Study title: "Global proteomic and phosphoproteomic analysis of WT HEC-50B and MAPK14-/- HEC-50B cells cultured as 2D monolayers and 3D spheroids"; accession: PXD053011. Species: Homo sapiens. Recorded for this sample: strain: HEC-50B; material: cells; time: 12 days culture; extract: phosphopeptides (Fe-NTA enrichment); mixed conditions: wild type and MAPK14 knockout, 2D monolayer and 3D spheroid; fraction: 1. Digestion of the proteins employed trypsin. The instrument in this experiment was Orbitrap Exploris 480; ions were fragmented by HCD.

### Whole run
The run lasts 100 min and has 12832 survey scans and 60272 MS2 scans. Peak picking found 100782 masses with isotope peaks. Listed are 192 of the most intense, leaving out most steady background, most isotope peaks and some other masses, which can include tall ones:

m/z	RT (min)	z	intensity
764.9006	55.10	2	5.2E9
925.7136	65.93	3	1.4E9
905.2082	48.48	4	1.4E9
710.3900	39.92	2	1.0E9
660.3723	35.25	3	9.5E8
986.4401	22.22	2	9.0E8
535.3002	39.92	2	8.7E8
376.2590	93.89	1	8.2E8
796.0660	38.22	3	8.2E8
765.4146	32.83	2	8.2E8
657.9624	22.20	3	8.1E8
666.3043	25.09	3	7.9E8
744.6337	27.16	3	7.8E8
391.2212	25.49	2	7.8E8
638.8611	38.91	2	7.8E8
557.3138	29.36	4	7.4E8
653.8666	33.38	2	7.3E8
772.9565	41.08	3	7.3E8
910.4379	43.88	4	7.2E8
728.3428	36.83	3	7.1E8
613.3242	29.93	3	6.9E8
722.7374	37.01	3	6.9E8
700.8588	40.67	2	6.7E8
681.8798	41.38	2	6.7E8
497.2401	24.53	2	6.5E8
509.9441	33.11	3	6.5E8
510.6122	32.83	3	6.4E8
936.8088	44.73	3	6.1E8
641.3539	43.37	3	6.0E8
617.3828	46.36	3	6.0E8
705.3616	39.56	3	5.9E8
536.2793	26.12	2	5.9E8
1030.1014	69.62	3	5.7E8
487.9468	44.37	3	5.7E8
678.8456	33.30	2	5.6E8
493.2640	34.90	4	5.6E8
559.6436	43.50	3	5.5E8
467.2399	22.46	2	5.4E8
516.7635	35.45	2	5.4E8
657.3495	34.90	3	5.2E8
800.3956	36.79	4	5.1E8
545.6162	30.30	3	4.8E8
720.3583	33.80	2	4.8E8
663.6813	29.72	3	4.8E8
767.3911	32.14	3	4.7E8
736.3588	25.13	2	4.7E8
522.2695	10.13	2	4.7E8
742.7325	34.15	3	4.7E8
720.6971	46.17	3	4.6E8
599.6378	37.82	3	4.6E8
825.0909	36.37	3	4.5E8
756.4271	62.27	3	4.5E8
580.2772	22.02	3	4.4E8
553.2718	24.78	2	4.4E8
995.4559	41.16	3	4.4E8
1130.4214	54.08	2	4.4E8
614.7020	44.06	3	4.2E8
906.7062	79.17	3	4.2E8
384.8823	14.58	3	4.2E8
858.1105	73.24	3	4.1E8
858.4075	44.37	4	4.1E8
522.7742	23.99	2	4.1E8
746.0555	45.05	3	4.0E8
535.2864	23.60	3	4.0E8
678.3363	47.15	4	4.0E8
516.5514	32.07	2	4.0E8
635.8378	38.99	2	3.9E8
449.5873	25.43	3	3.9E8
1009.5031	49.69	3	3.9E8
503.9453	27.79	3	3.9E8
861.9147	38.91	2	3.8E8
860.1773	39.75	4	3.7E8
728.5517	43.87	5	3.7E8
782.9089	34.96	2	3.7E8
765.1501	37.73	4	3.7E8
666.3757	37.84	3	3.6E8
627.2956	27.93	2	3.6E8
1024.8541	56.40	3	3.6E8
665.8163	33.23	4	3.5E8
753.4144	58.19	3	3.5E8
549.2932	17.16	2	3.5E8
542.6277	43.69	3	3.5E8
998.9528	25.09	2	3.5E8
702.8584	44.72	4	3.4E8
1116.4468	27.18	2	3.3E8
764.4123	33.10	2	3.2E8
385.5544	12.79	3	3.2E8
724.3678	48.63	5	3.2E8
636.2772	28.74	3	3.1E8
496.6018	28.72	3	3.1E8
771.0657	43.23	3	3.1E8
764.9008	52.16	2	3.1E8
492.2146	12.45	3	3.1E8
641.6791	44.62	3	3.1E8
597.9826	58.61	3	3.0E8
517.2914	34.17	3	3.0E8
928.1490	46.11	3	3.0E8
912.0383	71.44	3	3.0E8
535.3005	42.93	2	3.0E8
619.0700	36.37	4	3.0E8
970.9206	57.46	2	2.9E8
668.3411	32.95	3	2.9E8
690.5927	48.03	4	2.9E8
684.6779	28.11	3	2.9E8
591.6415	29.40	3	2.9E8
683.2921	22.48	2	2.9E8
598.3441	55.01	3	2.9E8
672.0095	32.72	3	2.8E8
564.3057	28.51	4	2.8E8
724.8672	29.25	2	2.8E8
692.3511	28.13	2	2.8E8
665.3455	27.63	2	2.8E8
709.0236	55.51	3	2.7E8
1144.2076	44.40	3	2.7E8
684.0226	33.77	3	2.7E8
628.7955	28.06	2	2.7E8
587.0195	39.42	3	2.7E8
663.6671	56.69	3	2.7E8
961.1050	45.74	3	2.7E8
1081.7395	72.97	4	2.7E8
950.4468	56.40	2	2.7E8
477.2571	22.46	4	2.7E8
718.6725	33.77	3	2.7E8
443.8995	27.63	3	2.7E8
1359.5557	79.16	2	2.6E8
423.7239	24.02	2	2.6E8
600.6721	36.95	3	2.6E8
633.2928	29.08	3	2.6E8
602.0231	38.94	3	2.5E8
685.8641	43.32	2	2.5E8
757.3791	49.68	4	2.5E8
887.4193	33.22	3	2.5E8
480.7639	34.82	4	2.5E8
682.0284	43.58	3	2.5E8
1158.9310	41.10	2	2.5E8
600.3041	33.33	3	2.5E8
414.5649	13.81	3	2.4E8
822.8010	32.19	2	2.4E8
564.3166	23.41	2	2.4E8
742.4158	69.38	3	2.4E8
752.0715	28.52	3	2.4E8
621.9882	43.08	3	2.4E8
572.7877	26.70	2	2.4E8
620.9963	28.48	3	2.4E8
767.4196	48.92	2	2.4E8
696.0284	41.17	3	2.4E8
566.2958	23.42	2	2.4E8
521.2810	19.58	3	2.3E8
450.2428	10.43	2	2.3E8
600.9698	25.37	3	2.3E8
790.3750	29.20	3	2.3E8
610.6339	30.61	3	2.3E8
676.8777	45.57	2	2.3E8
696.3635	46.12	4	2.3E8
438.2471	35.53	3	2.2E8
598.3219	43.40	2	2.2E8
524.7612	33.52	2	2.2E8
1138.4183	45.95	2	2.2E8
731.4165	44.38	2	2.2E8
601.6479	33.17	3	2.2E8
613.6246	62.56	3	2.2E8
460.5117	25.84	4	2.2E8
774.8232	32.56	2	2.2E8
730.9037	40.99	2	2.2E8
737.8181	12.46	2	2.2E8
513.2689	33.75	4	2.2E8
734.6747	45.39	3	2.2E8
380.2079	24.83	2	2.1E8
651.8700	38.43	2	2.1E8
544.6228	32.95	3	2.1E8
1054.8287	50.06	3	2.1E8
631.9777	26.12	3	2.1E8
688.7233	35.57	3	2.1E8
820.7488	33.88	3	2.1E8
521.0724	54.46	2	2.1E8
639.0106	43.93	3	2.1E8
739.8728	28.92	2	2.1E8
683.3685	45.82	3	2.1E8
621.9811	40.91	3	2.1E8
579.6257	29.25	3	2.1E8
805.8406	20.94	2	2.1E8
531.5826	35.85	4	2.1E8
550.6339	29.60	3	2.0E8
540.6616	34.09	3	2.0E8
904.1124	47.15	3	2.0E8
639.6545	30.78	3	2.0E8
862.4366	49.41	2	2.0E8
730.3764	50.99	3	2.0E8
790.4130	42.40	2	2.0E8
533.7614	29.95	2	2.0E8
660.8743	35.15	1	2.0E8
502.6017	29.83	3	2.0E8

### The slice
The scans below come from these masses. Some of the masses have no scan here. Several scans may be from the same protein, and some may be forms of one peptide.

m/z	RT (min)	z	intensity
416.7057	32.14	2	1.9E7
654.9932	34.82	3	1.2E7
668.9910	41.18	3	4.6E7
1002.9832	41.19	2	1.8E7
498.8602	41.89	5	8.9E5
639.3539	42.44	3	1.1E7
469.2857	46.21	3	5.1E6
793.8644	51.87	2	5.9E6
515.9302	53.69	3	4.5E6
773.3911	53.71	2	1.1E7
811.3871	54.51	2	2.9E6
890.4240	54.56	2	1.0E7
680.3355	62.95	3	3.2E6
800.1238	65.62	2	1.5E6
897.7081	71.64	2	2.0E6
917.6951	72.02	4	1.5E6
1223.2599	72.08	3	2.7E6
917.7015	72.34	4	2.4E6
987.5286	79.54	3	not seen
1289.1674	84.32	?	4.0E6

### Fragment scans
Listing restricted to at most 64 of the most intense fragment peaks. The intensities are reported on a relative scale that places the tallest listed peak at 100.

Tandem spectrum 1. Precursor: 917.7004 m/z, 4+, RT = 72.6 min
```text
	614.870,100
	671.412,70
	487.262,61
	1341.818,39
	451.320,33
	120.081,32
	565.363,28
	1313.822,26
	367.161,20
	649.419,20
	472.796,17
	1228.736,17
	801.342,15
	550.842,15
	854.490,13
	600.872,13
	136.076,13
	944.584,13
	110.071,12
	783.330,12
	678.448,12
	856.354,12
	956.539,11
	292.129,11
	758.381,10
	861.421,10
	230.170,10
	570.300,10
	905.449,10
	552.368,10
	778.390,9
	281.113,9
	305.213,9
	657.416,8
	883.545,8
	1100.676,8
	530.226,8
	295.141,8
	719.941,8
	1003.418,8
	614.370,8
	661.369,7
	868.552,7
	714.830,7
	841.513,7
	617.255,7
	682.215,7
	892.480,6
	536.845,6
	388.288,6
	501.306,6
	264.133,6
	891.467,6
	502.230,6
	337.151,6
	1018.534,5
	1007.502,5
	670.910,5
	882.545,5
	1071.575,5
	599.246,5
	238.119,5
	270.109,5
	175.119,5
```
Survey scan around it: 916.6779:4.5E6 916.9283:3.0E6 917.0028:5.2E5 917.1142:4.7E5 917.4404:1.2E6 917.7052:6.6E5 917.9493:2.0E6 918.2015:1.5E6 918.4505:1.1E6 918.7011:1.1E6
Rank 1: [+304.2071]-RVVLGDGVQLPPGDYSTT[+79.9663]PGGTLFSTT[+79.9663]PGGTR (confidence 50%); else [+304.2071]-RVVLGDGVQLPPGDYS[+79.9663]TTPGGTLFSTT[+79.9663]PGGTR (confidence 20%); else [+304.2071]-RVVLGDGVQLPPGDYST[+79.9663]TPGGTLFSTT[+79.9663]PGGTR (confidence 10%)
Annotated peaks, assuming the first:
175.119  y1
487.262  y5
856.354  y8
1003.418  y9
714.830  y14²⁺
944.584  b6
472.796  b6²⁺
501.306  b7²⁺
1100.676  b8
550.842  b8²⁺
1228.736  b9
614.870  b9²⁺
1341.818  b10
671.412  b10²⁺
719.941  b11²⁺
854.490  b14²⁺
570.300  y6-H3PO4
758.381  y8-H3PO4
905.449  y9-H3PO4
1018.534  y10-H3PO4
1071.575  b18-H3PO4²⁺
1313.822  a10
270.109  int(PGD)
367.161  int(PPGD)
530.226  int(PPGDY)
617.255  int(PPGDYS)
120.081  F immonium
136.076  Y immonium
305.213  intact tag

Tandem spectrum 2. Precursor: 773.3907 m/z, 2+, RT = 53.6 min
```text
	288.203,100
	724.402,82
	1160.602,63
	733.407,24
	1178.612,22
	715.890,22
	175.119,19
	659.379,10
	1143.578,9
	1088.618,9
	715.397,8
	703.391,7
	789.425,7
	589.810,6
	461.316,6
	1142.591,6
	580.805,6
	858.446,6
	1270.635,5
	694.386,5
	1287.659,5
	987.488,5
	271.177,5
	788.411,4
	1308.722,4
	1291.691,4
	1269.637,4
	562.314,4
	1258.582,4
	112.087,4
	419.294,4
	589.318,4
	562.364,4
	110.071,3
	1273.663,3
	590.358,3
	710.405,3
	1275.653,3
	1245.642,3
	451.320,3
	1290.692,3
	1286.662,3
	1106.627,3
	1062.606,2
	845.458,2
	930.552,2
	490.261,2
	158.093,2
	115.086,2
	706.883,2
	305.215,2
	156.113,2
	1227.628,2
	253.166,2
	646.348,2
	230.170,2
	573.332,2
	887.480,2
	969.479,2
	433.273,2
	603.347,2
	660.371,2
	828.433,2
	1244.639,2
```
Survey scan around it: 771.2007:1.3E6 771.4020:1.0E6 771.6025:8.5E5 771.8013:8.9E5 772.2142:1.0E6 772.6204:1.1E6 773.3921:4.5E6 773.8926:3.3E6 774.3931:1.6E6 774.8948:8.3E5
Rank 1: [+304.2071]-RES[+79.9663]WISDIR (confidence 99%)
Annotated peaks:
175.119  y1
288.203  y2
490.261  y4
603.347  y5
789.425  y6
461.316  b1
590.358  b2
1258.582  b7
158.093  y1-NH3
271.177  y2-NH3
858.446  y7-H3PO4
987.488  y8-H3PO4
573.332  b2-NH3
659.379  b3-H3PO4
845.458  b4-H3PO4
1160.602  b7-H3PO4
580.805  b7-H3PO4²⁺
562.364  a2
724.402  prec-H3PO4²⁺
112.087  R-NH3 immonium
305.215  intact tag

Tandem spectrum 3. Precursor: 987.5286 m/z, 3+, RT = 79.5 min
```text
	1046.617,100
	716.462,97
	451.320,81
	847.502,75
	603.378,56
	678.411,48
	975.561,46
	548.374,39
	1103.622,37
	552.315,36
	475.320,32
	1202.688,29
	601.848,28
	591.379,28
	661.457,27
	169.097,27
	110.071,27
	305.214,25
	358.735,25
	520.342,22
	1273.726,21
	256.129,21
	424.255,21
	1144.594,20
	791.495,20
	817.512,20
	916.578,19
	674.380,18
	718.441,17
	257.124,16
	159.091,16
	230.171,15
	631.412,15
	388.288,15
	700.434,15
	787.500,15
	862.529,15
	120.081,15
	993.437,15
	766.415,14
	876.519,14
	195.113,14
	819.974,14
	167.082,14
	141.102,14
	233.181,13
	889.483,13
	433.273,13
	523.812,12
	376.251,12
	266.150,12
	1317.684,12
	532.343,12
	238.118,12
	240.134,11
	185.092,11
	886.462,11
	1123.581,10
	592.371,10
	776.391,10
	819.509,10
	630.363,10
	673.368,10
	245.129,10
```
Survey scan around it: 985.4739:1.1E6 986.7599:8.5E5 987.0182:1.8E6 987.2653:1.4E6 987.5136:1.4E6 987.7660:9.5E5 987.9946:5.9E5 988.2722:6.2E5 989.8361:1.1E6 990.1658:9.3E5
Rank 1: [+304.2071]-AVQLMQQVASNGATLPSALSAS[+79.9663]K[+304.2071] (confidence 99%)
Annotated peaks:
451.320  y1
776.391  y4
1144.594  y8
376.251  b1
475.320  b2
603.378  b3
716.462  b4
847.502  b5
975.561  b6
1103.622  b7
1202.688  b8
1273.726  b9
520.342  y2-H3PO4
591.379  y3-H3PO4
678.411  y4-H3PO4
791.495  y5-H3PO4
862.529  y6-H3PO4
1046.617  y8-H3PO4
523.812  y8-H3PO4²⁺
819.509  a5
167.082  int(PS-H2O)
185.092  int(PS)
238.118  int(PSA-H2O)
256.129  int(PSA)
257.124  int(QQ)
305.214  intact tag

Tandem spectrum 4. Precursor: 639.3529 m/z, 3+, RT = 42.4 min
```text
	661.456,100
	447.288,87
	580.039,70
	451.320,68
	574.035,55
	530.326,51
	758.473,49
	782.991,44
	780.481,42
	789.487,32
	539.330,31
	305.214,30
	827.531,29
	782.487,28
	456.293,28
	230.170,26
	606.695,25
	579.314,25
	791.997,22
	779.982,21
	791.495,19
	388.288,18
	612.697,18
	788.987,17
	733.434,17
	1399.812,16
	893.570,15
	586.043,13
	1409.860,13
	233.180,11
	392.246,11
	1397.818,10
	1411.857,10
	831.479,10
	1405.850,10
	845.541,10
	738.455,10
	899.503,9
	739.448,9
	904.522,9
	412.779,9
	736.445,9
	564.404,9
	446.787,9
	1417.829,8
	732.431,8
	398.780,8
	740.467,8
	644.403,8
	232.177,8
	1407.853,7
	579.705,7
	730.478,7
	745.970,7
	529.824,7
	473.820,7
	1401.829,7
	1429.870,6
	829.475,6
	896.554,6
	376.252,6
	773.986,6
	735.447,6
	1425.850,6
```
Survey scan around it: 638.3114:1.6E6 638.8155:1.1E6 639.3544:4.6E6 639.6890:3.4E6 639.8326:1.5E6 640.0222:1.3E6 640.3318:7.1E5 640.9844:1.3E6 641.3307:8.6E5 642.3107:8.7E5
Rank 1: [+304.2071]-SK[+304.2071]S[+79.9663]PS[+79.9663]PLK[+304.2071] (confidence 99%)
Annotated peaks:
451.320  y1
564.404  y2
661.456  y3
392.246  b1
412.779  b2²⁺
730.478  y4-H3PO4
827.531  y5-H3PO4
893.570  b3-H3PO4
447.288  b3-H3PO4²⁺
579.314  b5-H3PO4²⁺
606.695  prec-H3PO4³⁺
305.214  intact tag

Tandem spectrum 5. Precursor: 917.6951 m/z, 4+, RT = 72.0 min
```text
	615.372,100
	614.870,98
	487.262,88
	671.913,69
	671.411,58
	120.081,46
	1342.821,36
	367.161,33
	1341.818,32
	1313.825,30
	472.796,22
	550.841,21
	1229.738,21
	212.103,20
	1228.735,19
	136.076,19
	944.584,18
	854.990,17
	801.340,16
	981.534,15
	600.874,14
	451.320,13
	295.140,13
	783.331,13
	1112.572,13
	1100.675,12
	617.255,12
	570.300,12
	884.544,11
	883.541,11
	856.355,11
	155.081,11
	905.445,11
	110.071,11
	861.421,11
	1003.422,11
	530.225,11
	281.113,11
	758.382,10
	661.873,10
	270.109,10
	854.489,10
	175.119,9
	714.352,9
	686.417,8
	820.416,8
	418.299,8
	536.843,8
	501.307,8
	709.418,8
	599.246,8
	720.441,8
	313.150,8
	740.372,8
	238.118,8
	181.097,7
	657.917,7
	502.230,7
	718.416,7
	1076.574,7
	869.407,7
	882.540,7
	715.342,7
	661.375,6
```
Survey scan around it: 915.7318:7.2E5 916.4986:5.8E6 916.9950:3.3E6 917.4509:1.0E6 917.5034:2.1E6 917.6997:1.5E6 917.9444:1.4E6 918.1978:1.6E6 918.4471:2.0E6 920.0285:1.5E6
Rank 1: [+304.2071]-RVVLGDGVQLPPGDYSTT[+79.9663]PGGTLFSTT[+79.9663]PGGTR (confidence 35%); else [+304.2071]-RVVLGDGVQLPPGDYS[+79.9663]TTPGGTLFSTT[+79.9663]PGGTR (confidence 15%); else [+304.2071]-RVVLGDGVQLPPGDYSTTPGGT[+79.9663]LFSTT[+79.9663]PGGTR (confidence 15%); else [+304.2071]-RVVLGDGVQLPPGDYST[+79.9663]TPGGTLFSTT[+79.9663]PGGTR (confidence 10%)
Annotated peaks, assuming the first:
175.119  y1
487.262  y5
856.355  y8
1003.422  y9
944.584  b6
472.796  b6²⁺
501.307  b7²⁺
1100.675  b8
550.841  b8²⁺
1228.735  b9
614.870  b9²⁺
1341.818  b10
671.411  b10²⁺
854.489  b14²⁺
570.300  y6-H3PO4
758.382  y8-H3PO4
905.445  y9-H3PO4
1313.825  a10
155.081  int(PG)
212.103  int(PGG)
270.109  int(PGD)
313.150  int(PGGT)
367.161  int(PPGD)
530.225  int(PPGDY)
617.255  int(PPGDYS)
120.081  F immonium
136.076  Y immonium
615.372  b9²⁺ iso1
671.913  b10²⁺ iso1
854.990  b14²⁺ iso1
1229.738  b9 iso1
1342.821  b10 iso1

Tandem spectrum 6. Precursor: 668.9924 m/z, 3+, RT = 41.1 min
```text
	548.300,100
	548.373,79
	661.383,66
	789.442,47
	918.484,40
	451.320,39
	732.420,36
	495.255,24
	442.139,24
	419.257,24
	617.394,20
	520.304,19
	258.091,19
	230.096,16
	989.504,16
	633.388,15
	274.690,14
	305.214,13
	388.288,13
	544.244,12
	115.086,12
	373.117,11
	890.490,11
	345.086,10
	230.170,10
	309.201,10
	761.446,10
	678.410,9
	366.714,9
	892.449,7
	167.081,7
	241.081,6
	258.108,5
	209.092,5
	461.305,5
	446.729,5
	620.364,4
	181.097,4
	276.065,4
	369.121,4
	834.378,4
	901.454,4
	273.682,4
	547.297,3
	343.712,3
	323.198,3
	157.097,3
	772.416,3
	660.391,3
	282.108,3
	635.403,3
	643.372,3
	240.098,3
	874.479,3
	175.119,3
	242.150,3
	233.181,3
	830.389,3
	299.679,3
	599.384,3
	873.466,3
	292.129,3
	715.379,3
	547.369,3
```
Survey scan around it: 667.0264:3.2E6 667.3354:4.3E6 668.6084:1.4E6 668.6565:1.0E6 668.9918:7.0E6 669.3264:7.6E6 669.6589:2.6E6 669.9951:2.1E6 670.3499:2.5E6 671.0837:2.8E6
Rank 1: [+304.2071]-NELQEPC[+57.0215]DS[+79.9663]PK[+304.2071] (confidence 99%)
Annotated peaks:
451.320  y1
548.373  y2
274.690  y2²⁺
544.244  y6²⁺
419.257  b1
548.300  b2
661.383  b3
789.442  b4
918.484  b5
617.394  y3-H3PO4
309.201  y3-H3PO4²⁺
732.420  y4-H3PO4
366.714  y4-H3PO4²⁺
892.449  y5-H3PO4
446.729  y5-H3PO4²⁺
989.504  y6-H3PO4
495.255  y6-H3PO4²⁺
643.372  b3-H2O
772.416  b4-NH3
901.454  b5-NH3
520.304  a2
633.388  a3
761.446  a4
890.490  a5
230.096  int(PC[+57.0215]-CO)
240.098  int(QE-H2O)
242.150  int(LQ)
258.091  int(PC[+57.0215])
258.108  int(QE)
276.065  int(C[+57.0215]D)
373.117  int(PC[+57.0215]D)
305.214  intact tag

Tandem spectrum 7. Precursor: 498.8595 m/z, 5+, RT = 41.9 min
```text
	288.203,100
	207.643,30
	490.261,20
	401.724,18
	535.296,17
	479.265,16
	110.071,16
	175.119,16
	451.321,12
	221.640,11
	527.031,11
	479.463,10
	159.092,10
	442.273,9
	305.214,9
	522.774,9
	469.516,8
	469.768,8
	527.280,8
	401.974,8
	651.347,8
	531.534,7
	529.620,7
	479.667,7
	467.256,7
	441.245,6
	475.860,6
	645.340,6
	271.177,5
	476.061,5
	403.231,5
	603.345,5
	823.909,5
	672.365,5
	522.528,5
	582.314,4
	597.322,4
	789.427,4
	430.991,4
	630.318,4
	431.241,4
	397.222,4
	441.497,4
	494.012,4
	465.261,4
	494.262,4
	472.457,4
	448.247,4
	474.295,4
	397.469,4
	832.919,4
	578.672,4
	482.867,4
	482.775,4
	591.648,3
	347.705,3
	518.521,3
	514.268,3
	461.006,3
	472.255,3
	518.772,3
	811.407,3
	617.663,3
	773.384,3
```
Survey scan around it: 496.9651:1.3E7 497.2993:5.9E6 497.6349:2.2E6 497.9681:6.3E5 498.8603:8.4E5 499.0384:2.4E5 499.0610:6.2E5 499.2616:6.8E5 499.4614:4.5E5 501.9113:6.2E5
Against scan 2, the neutral mass is about 944.49 Da heavier. Shared peaks include that scan's y1, y2, y4, y5 and y6.
Rank 1: [+304.2071]-HTEARPPRRES[+79.9663]WISDIR (confidence 70%); else [+304.2071]-HT[+79.9663]EARPPRRESWISDIR (confidence 25%)
Annotated peaks, assuming the first:
175.119  y1
288.203  y2
403.231  y3
490.261  y4
603.345  y5
789.427  y6
442.273  b1
221.640  b1²⁺
672.365  b3
271.177  y2-NH3
472.255  y4-H2O
441.245  b5-H2O²⁺
479.265  prec-H3PO4⁵⁺
110.071  H immonium
159.092  W immonium
305.214  intact tag
479.463  prec-H3PO4⁵⁺ iso1
479.667  prec-H3PO4⁵⁺ iso2

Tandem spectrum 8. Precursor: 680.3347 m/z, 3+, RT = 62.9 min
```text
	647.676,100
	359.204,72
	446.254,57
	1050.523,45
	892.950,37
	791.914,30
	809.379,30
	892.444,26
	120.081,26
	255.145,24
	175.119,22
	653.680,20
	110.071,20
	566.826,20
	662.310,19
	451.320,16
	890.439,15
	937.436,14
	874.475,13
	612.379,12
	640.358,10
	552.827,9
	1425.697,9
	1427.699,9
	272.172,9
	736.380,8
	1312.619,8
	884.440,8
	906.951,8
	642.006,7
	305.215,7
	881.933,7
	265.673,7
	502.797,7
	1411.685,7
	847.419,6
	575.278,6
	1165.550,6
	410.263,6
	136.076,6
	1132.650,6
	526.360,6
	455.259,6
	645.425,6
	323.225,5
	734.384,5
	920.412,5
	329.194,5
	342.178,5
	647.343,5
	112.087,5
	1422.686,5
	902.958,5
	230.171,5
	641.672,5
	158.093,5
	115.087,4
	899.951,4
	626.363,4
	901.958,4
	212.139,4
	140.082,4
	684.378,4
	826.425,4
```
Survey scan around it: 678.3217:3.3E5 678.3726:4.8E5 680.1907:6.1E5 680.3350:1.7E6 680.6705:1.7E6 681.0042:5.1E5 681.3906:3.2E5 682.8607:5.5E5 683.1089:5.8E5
Rank 1: [+304.2071]-S[+79.9663]RVFDLQFSTDSPR (confidence 99%)
Annotated peaks:
175.119  y1
272.172  y2
359.204  y3
575.278  y5
662.310  y6
809.379  y7
937.436  y8
1050.523  y9
1165.550  y10
1312.619  y11
1411.685  y12
158.093  y1-NH3
255.145  y2-NH3
342.178  y3-NH3
920.412  y8-NH3
265.673  b2-H3PO4²⁺
446.254  b5-H3PO4²⁺
502.797  b6-H3PO4²⁺
1132.650  b7-H3PO4
566.826  b7-H3PO4²⁺
640.358  b8-H3PO4²⁺
791.914  b11-H3PO4²⁺
647.676  prec-H3PO4³⁺
112.087  R-NH3 immonium
120.081  F immonium
305.215  intact tag

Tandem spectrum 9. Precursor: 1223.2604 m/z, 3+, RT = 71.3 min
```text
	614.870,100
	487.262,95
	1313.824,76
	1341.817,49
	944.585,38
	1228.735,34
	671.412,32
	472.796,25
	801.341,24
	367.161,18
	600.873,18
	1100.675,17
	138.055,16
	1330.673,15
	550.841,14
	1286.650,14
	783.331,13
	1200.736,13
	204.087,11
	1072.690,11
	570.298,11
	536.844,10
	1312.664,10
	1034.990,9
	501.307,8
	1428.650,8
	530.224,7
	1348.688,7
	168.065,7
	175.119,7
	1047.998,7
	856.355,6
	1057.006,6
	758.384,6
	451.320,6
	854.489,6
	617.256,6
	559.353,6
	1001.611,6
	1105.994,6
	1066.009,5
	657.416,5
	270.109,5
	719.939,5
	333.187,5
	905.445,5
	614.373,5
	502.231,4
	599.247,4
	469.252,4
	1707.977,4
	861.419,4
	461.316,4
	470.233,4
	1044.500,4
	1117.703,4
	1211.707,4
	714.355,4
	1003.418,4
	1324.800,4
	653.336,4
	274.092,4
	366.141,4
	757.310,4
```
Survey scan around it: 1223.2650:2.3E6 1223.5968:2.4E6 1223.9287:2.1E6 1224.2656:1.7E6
Rank 1: [+304.2071]-RVVLGDGVQLPPGDYSTT[+79.9663]PGGTLFSTT[+79.9663]PGGTR (confidence 50%); else [+304.2071]-RVVLGDGVQLPPGDYS[+79.9663]TTPGGTLFSTT[+79.9663]PGGTR (confidence 20%); else [+304.2071]-RVVLGDGVQLPPGDYST[+79.9663]TPGGTLFSTT[+79.9663]PGGTR (confidence 10%); else [+304.2071]-RVVLGDGVQLPPGDY[+79.9663]STTPGGTLFSTT[+79.9663]PGGTR (confidence 5%)
Annotated peaks, assuming the first:
175.119  y1
333.187  y3
487.262  y5
856.355  y8
1003.418  y9
1428.650  y14
461.316  b1
944.585  b6
472.796  b6²⁺
1001.611  b7
501.307  b7²⁺
1100.675  b8
550.841  b8²⁺
1228.735  b9
614.870  b9²⁺
1341.817  b10
671.412  b10²⁺
719.939  b11²⁺
1707.977  b14
854.489  b14²⁺
469.252  y5-H2O
470.233  y5-NH3
570.298  y6-H3PO4
758.384  y8-H3PO4
905.445  y9-H3PO4
1330.673  y14-H3PO4
1211.707  b9-NH3
1324.800  b10-NH3
1200.736  a9
1313.824  a10
270.109  int(PGD)
367.161  int(PPGD)
530.224  int(PPGDY)
617.256  int(PPGDYS)

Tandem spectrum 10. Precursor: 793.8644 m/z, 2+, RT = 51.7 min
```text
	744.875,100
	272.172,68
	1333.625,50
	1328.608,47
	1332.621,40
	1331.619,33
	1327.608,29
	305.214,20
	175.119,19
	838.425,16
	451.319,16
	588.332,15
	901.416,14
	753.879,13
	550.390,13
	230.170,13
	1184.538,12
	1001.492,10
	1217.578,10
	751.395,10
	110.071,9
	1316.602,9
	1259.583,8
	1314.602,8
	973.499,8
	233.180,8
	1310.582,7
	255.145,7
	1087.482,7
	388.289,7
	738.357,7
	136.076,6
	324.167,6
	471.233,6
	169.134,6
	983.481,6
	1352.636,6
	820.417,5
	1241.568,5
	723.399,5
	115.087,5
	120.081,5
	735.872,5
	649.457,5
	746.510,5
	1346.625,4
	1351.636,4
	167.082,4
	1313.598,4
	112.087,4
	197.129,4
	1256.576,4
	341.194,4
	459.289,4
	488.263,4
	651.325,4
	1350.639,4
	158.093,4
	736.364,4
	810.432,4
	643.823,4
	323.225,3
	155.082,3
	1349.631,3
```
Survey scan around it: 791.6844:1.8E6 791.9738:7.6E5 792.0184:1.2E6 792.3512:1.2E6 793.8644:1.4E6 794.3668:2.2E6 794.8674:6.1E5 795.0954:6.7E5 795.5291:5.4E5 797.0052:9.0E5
Rank 1: [+304.2071]-PGEYSYFS[+79.9663]PR (confidence 99%)
Annotated peaks:
175.119  y1
272.172  y2
459.289  b2
588.332  b3
751.395  b4
838.425  b5
1001.492  b6
158.093  y1-NH3
255.145  y2-NH3
341.194  y3-H3PO4
488.263  y4-H3PO4
651.325  y5-H3PO4
738.357  y6-H3PO4
901.416  y7-H3PO4
1087.482  y9-H3PO4
820.417  b5-H2O
983.481  b6-H2O
1217.578  b8-H3PO4
723.399  a4
810.432  a5
973.499  a6
744.875  prec-H3PO4²⁺
112.087  R-NH3 immonium
120.081  F immonium
136.076  Y immonium
305.214  intact tag

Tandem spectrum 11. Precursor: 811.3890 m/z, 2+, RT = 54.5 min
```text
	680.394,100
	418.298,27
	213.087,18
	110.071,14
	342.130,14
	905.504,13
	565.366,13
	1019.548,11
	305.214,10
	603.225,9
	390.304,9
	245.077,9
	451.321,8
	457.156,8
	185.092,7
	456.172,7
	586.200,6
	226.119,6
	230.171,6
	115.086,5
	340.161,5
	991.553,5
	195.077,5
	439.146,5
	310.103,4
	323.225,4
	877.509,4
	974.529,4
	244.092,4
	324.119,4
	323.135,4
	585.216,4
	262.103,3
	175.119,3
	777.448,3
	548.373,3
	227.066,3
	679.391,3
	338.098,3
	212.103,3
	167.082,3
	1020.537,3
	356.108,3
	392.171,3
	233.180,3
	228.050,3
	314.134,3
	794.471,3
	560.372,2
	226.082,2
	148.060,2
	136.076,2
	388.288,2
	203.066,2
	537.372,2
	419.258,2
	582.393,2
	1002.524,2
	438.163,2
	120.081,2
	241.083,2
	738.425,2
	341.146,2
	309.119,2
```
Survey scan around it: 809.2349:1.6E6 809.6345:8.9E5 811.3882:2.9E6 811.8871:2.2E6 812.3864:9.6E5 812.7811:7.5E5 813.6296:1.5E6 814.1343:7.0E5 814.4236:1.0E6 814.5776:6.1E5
Rank 1: [+304.2071]-IFDPQNPDENE (confidence 99%)
Annotated peaks:
148.060  y1
262.103  y2
603.225  y5
418.298  b1
565.366  b2
680.394  b3
777.448  b4
905.504  b5
1019.548  b6
244.092  y2-H2O
245.077  y2-NH3
585.216  y5-H2O
586.200  y5-NH3
1002.524  b6-NH3
390.304  a1
537.372  a2
877.509  a5
991.553  a6
185.092  int(DP-CO)
212.103  int(NP)
213.087  int(DP)
226.119  int(PQ)
324.119  int(PDE-H2O)
340.161  int(PQN)
341.146  int(DPQ)
342.130  int(PDE)
456.172  int(NPDE)
120.081  F immonium
305.214  intact tag

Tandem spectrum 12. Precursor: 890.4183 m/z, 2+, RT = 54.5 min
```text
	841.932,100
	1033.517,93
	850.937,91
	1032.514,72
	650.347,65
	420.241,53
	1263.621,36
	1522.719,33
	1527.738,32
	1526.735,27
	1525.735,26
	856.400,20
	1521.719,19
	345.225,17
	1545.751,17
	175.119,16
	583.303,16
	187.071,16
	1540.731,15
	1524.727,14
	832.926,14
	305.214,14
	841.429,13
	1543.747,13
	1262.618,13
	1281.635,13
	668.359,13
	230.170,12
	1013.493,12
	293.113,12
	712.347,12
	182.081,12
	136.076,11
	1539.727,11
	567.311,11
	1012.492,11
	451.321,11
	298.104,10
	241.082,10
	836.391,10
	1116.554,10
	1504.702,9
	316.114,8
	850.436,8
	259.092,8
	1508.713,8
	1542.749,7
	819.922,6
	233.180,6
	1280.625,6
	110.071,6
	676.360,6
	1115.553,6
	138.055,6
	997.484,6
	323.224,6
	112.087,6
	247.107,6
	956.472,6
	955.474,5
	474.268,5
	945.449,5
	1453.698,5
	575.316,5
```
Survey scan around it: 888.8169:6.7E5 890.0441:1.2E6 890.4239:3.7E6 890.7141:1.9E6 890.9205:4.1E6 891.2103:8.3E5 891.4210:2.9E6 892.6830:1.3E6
Rank 1: [+304.2071]-DFT[+79.9663]PVC[+57.0215]TTELGR (confidence 99%)
Annotated peaks:
175.119  y1
345.225  y3
474.268  y4
575.316  y5
676.360  y6
836.391  y7
1032.514  y9
420.241  b1
567.311  b2
1115.553  y10-H3PO4
1262.618  y11-H3PO4
650.347  b3-H3PO4
841.429  prec-H3PO4²⁺
112.087  R-NH3 immonium
305.214  intact tag
1033.517  y9 iso1

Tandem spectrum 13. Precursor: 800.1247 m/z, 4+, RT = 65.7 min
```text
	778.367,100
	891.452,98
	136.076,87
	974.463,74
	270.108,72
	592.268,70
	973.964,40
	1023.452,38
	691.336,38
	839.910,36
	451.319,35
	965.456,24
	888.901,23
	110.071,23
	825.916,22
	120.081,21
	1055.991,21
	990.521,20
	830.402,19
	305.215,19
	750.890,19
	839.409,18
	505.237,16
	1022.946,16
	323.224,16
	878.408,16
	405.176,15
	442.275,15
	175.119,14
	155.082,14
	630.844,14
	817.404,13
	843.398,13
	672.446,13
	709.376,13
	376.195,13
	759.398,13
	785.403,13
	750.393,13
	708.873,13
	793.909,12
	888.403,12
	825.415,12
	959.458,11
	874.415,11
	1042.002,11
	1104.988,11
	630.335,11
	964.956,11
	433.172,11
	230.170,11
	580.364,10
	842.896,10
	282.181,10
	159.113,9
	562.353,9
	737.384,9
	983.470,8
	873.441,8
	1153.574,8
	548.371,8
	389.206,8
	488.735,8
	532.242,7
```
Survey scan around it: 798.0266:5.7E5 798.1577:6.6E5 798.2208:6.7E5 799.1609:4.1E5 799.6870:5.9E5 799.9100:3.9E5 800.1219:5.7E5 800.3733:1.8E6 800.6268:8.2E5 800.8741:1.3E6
Rank 1: [+304.2071]-HGMFLVRDSS[+79.9663]TC[+57.0215]PGDYVLSVSENSR (confidence 55%); else [+304.2071]-HGMFLVRDS[+79.9663]STC[+57.0215]PGDYVLSVSENSR (confidence 40%)
Annotated peaks, assuming the first:
175.119  y1
376.195  y3
505.237  y4
592.268  y5
691.336  y6
778.367  y7
891.452  y8
990.521  y9
1153.574  y10
442.275  b1
630.335  b3
389.206  b4²⁺
630.844  b8²⁺
888.403  b12²⁺
1022.946  b15²⁺
873.441  y8-H2O
759.398  b4-H2O
708.873  b10-H3PO4²⁺
839.409  b12-H3PO4²⁺
973.964  b15-H3PO4²⁺
155.082  int(PG)
270.108  int(PGD)
433.172  int(PGDY)
532.242  int(PGDYV)
110.071  H immonium
120.081  F immonium
136.076  Y immonium
305.215  intact tag
709.376  b10-H3PO4²⁺ iso1
839.910  b12-H3PO4²⁺ iso1
888.901  b12²⁺ iso1
974.463  b15-H3PO4²⁺ iso1
1023.452  b15²⁺ iso1

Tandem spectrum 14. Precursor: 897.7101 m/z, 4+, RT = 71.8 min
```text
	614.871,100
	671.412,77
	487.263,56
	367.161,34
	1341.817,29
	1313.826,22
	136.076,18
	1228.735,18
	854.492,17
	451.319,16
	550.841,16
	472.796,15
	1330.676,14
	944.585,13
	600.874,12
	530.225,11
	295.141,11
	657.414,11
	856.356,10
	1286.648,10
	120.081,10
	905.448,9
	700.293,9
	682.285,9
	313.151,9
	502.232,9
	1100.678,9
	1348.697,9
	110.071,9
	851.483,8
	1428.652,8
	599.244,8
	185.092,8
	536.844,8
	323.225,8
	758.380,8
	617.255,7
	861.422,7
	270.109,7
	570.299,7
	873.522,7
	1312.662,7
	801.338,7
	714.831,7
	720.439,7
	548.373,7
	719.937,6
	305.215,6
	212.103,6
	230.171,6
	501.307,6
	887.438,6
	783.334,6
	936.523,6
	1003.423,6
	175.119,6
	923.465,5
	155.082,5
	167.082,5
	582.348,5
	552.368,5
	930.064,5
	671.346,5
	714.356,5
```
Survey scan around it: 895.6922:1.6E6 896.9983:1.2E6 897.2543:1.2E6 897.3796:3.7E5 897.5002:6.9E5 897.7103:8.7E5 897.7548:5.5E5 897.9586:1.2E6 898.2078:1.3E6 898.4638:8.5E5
Rank 1: [+304.2071]-RVVLGDGVQLPPGDYSTTPGGTLFSTT[+79.9663]PGGTR (confidence 85%)
Annotated peaks:
175.119  y1
487.263  y5
856.356  y8
1003.423  y9
1428.652  y14
714.831  y14²⁺
944.585  b6
472.796  b6²⁺
501.307  b7²⁺
1100.678  b8
550.841  b8²⁺
1228.735  b9
614.871  b9²⁺
1341.817  b10
671.412  b10²⁺
719.937  b11²⁺
854.492  b14²⁺
570.299  y6-H3PO4
671.346  y7-H3PO4
758.380  y8-H3PO4
905.448  y9-H3PO4
1330.676  y14-H3PO4
1313.826  a10
155.082  int(PG)
212.103  int(PGG)
270.109  int(PGD)
313.151  int(TPGG)
367.161  int(PPGD)
530.225  int(PPGDY)
617.255  int(PPGDYS)
120.081  F immonium
136.076  Y immonium
305.215  intact tag
720.439  b11²⁺ iso1

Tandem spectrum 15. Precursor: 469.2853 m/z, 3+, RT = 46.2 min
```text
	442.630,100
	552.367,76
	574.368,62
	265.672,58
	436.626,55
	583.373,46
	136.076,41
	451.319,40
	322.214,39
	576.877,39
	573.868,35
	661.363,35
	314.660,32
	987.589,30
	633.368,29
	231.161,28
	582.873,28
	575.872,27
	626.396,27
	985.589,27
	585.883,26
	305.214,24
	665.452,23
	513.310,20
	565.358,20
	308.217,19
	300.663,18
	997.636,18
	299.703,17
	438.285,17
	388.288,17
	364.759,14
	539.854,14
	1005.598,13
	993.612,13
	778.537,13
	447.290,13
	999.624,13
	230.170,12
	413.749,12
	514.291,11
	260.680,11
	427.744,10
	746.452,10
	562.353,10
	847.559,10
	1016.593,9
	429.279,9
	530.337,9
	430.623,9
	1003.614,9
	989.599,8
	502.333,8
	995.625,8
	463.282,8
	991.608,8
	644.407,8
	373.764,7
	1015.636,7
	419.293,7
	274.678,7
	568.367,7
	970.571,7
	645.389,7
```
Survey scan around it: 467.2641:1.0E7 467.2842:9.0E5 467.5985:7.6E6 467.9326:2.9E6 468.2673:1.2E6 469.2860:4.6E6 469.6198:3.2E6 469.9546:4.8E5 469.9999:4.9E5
Rank 1: [+304.2071]-AAT[+79.9663]ILTK[+304.2071] (confidence 60%)
Annotated peaks:
451.319  y1
552.367  y2
665.452  y3
778.537  y4
447.290  b2
429.279  b2-H2O
419.293  a2
436.626  prec-H3PO4³⁺
463.282  prec-H2O³⁺
305.214  intact tag

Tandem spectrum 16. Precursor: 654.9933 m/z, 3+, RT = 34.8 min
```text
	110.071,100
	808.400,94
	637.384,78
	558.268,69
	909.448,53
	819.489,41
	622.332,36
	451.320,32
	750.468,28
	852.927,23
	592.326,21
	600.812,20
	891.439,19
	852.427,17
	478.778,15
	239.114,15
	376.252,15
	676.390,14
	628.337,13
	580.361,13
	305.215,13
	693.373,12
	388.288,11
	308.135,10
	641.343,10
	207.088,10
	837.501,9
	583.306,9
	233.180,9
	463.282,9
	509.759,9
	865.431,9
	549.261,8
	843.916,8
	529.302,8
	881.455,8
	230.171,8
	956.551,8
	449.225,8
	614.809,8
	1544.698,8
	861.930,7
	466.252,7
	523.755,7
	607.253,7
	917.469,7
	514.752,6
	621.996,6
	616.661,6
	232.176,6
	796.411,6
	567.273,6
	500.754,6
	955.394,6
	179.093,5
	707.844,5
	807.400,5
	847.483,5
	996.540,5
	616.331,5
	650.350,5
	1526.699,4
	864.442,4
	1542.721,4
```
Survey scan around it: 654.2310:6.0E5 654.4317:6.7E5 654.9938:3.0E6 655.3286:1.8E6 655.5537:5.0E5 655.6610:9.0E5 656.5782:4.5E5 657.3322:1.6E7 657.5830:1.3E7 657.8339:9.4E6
Rank 1: [+304.2071]-ASETDTHS[+79.9663]IGEK[+304.2071] (confidence 99%)
Annotated peaks:
451.320  y1
580.361  y2
637.384  y3
750.468  y4
917.469  y5
376.252  b1
463.282  b2
592.326  b3
693.373  b4
808.400  b5
909.448  b6
523.755  b7²⁺
607.253  b8²⁺
819.489  y5-H3PO4
956.551  y6-H3PO4
478.778  y6-H3PO4²⁺
529.302  y7-H3PO4²⁺
891.439  b6-H2O
514.752  b7-H2O²⁺
558.268  b8-H3PO4²⁺
614.809  b9-H3PO4²⁺
707.844  b11-H3PO4²⁺
881.455  a6
622.332  prec-H3PO4³⁺
239.114  int(TH)
110.071  H immonium
305.215  intact tag

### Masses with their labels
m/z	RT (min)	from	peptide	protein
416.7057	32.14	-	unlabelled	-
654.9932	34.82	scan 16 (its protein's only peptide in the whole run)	[+304.2071]-ASETDTHS[+79.9663]IGEK[+304.2071]	BNIP3 (rests on one peptide)
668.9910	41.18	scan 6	[+304.2071]-NELQEPC[+57.0215]DS[+79.9663]PK[+304.2071]	PCF11
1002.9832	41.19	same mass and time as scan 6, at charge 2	[+304.2071]-NELQEPC[+57.0215]DS[+79.9663]PK[+304.2071]	PCF11
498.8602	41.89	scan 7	[+304.2071]-HTEARPPRRES[+79.9663]WISDIR (site uncertain)	CORO7
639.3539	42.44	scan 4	[+304.2071]-SK[+304.2071]S[+79.9663]PS[+79.9663]PLK[+304.2071]	PCF11
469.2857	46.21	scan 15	[+304.2071]-AAT[+79.9663]ILTK[+304.2071] (uncertain)	NCAPH, if the peptide is right
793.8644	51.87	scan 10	[+304.2071]-PGEYSYFS[+79.9663]PR	NCAPH
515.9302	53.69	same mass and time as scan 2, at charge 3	[+304.2071]-RES[+79.9663]WISDIR	CORO7
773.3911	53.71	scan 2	[+304.2071]-RES[+79.9663]WISDIR	CORO7
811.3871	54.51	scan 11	[+304.2071]-IFDPQNPDENE	CRKL
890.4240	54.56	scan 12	[+304.2071]-DFT[+79.9663]PVC[+57.0215]TTELGR	PRDX6
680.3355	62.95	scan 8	[+304.2071]-S[+79.9663]RVFDLQFSTDSPR	NCAPH
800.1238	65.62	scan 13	[+304.2071]-HGMFLVRDSS[+79.9663]TC[+57.0215]PGDYVLSVSENSR (site uncertain)	CRKL
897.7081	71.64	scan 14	[+304.2071]-RVVLGDGVQLPPGDYSTTPGGTLFSTT[+79.9663]PGGTR	EIF4EBP1
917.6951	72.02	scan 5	[+304.2071]-RVVLGDGVQLPPGDYSTT[+79.9663]PGGTLFSTT[+79.9663]PGGTR (only a guess)	EIF4EBP1, if the peptide is right
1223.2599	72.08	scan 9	[+304.2071]-RVVLGDGVQLPPGDYSTT[+79.9663]PGGTLFSTT[+79.9663]PGGTR (site uncertain)	EIF4EBP1
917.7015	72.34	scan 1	[+304.2071]-RVVLGDGVQLPPGDYSTT[+79.9663]PGGTLFSTT[+79.9663]PGGTR (only a guess)	EIF4EBP1, if the peptide is right
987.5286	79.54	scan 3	[+304.2071]-AVQLMQQVASNGATLPSALSAS[+79.9663]K[+304.2071]	BAIAP2
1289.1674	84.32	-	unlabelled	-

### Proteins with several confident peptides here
- Scans 2 and 7: 2 peptides of Coronin-7 (CORO7, P57737). These scans cover residues 11-27 of its 925 residues.
- Scans 4 and 6: 2 peptides of Pre-mRNA cleavage complex 2 protein Pcf11 (PCF11, O94913). These scans cover residues 368-375 and 1512-1522 of its 1555 residues.
- Scans 8 and 10: 2 peptides of Condensin complex subunit 2 (NCAPH, Q15003). These scans cover residues 70-83 and 425-434 of its 741 residues. Scan 15 may belong here too.
- Scans 11 and 13: 2 peptides of Crk-like protein (CRKL, P46109). These scans cover residues 33-57 and 293-303 of its 303 residues.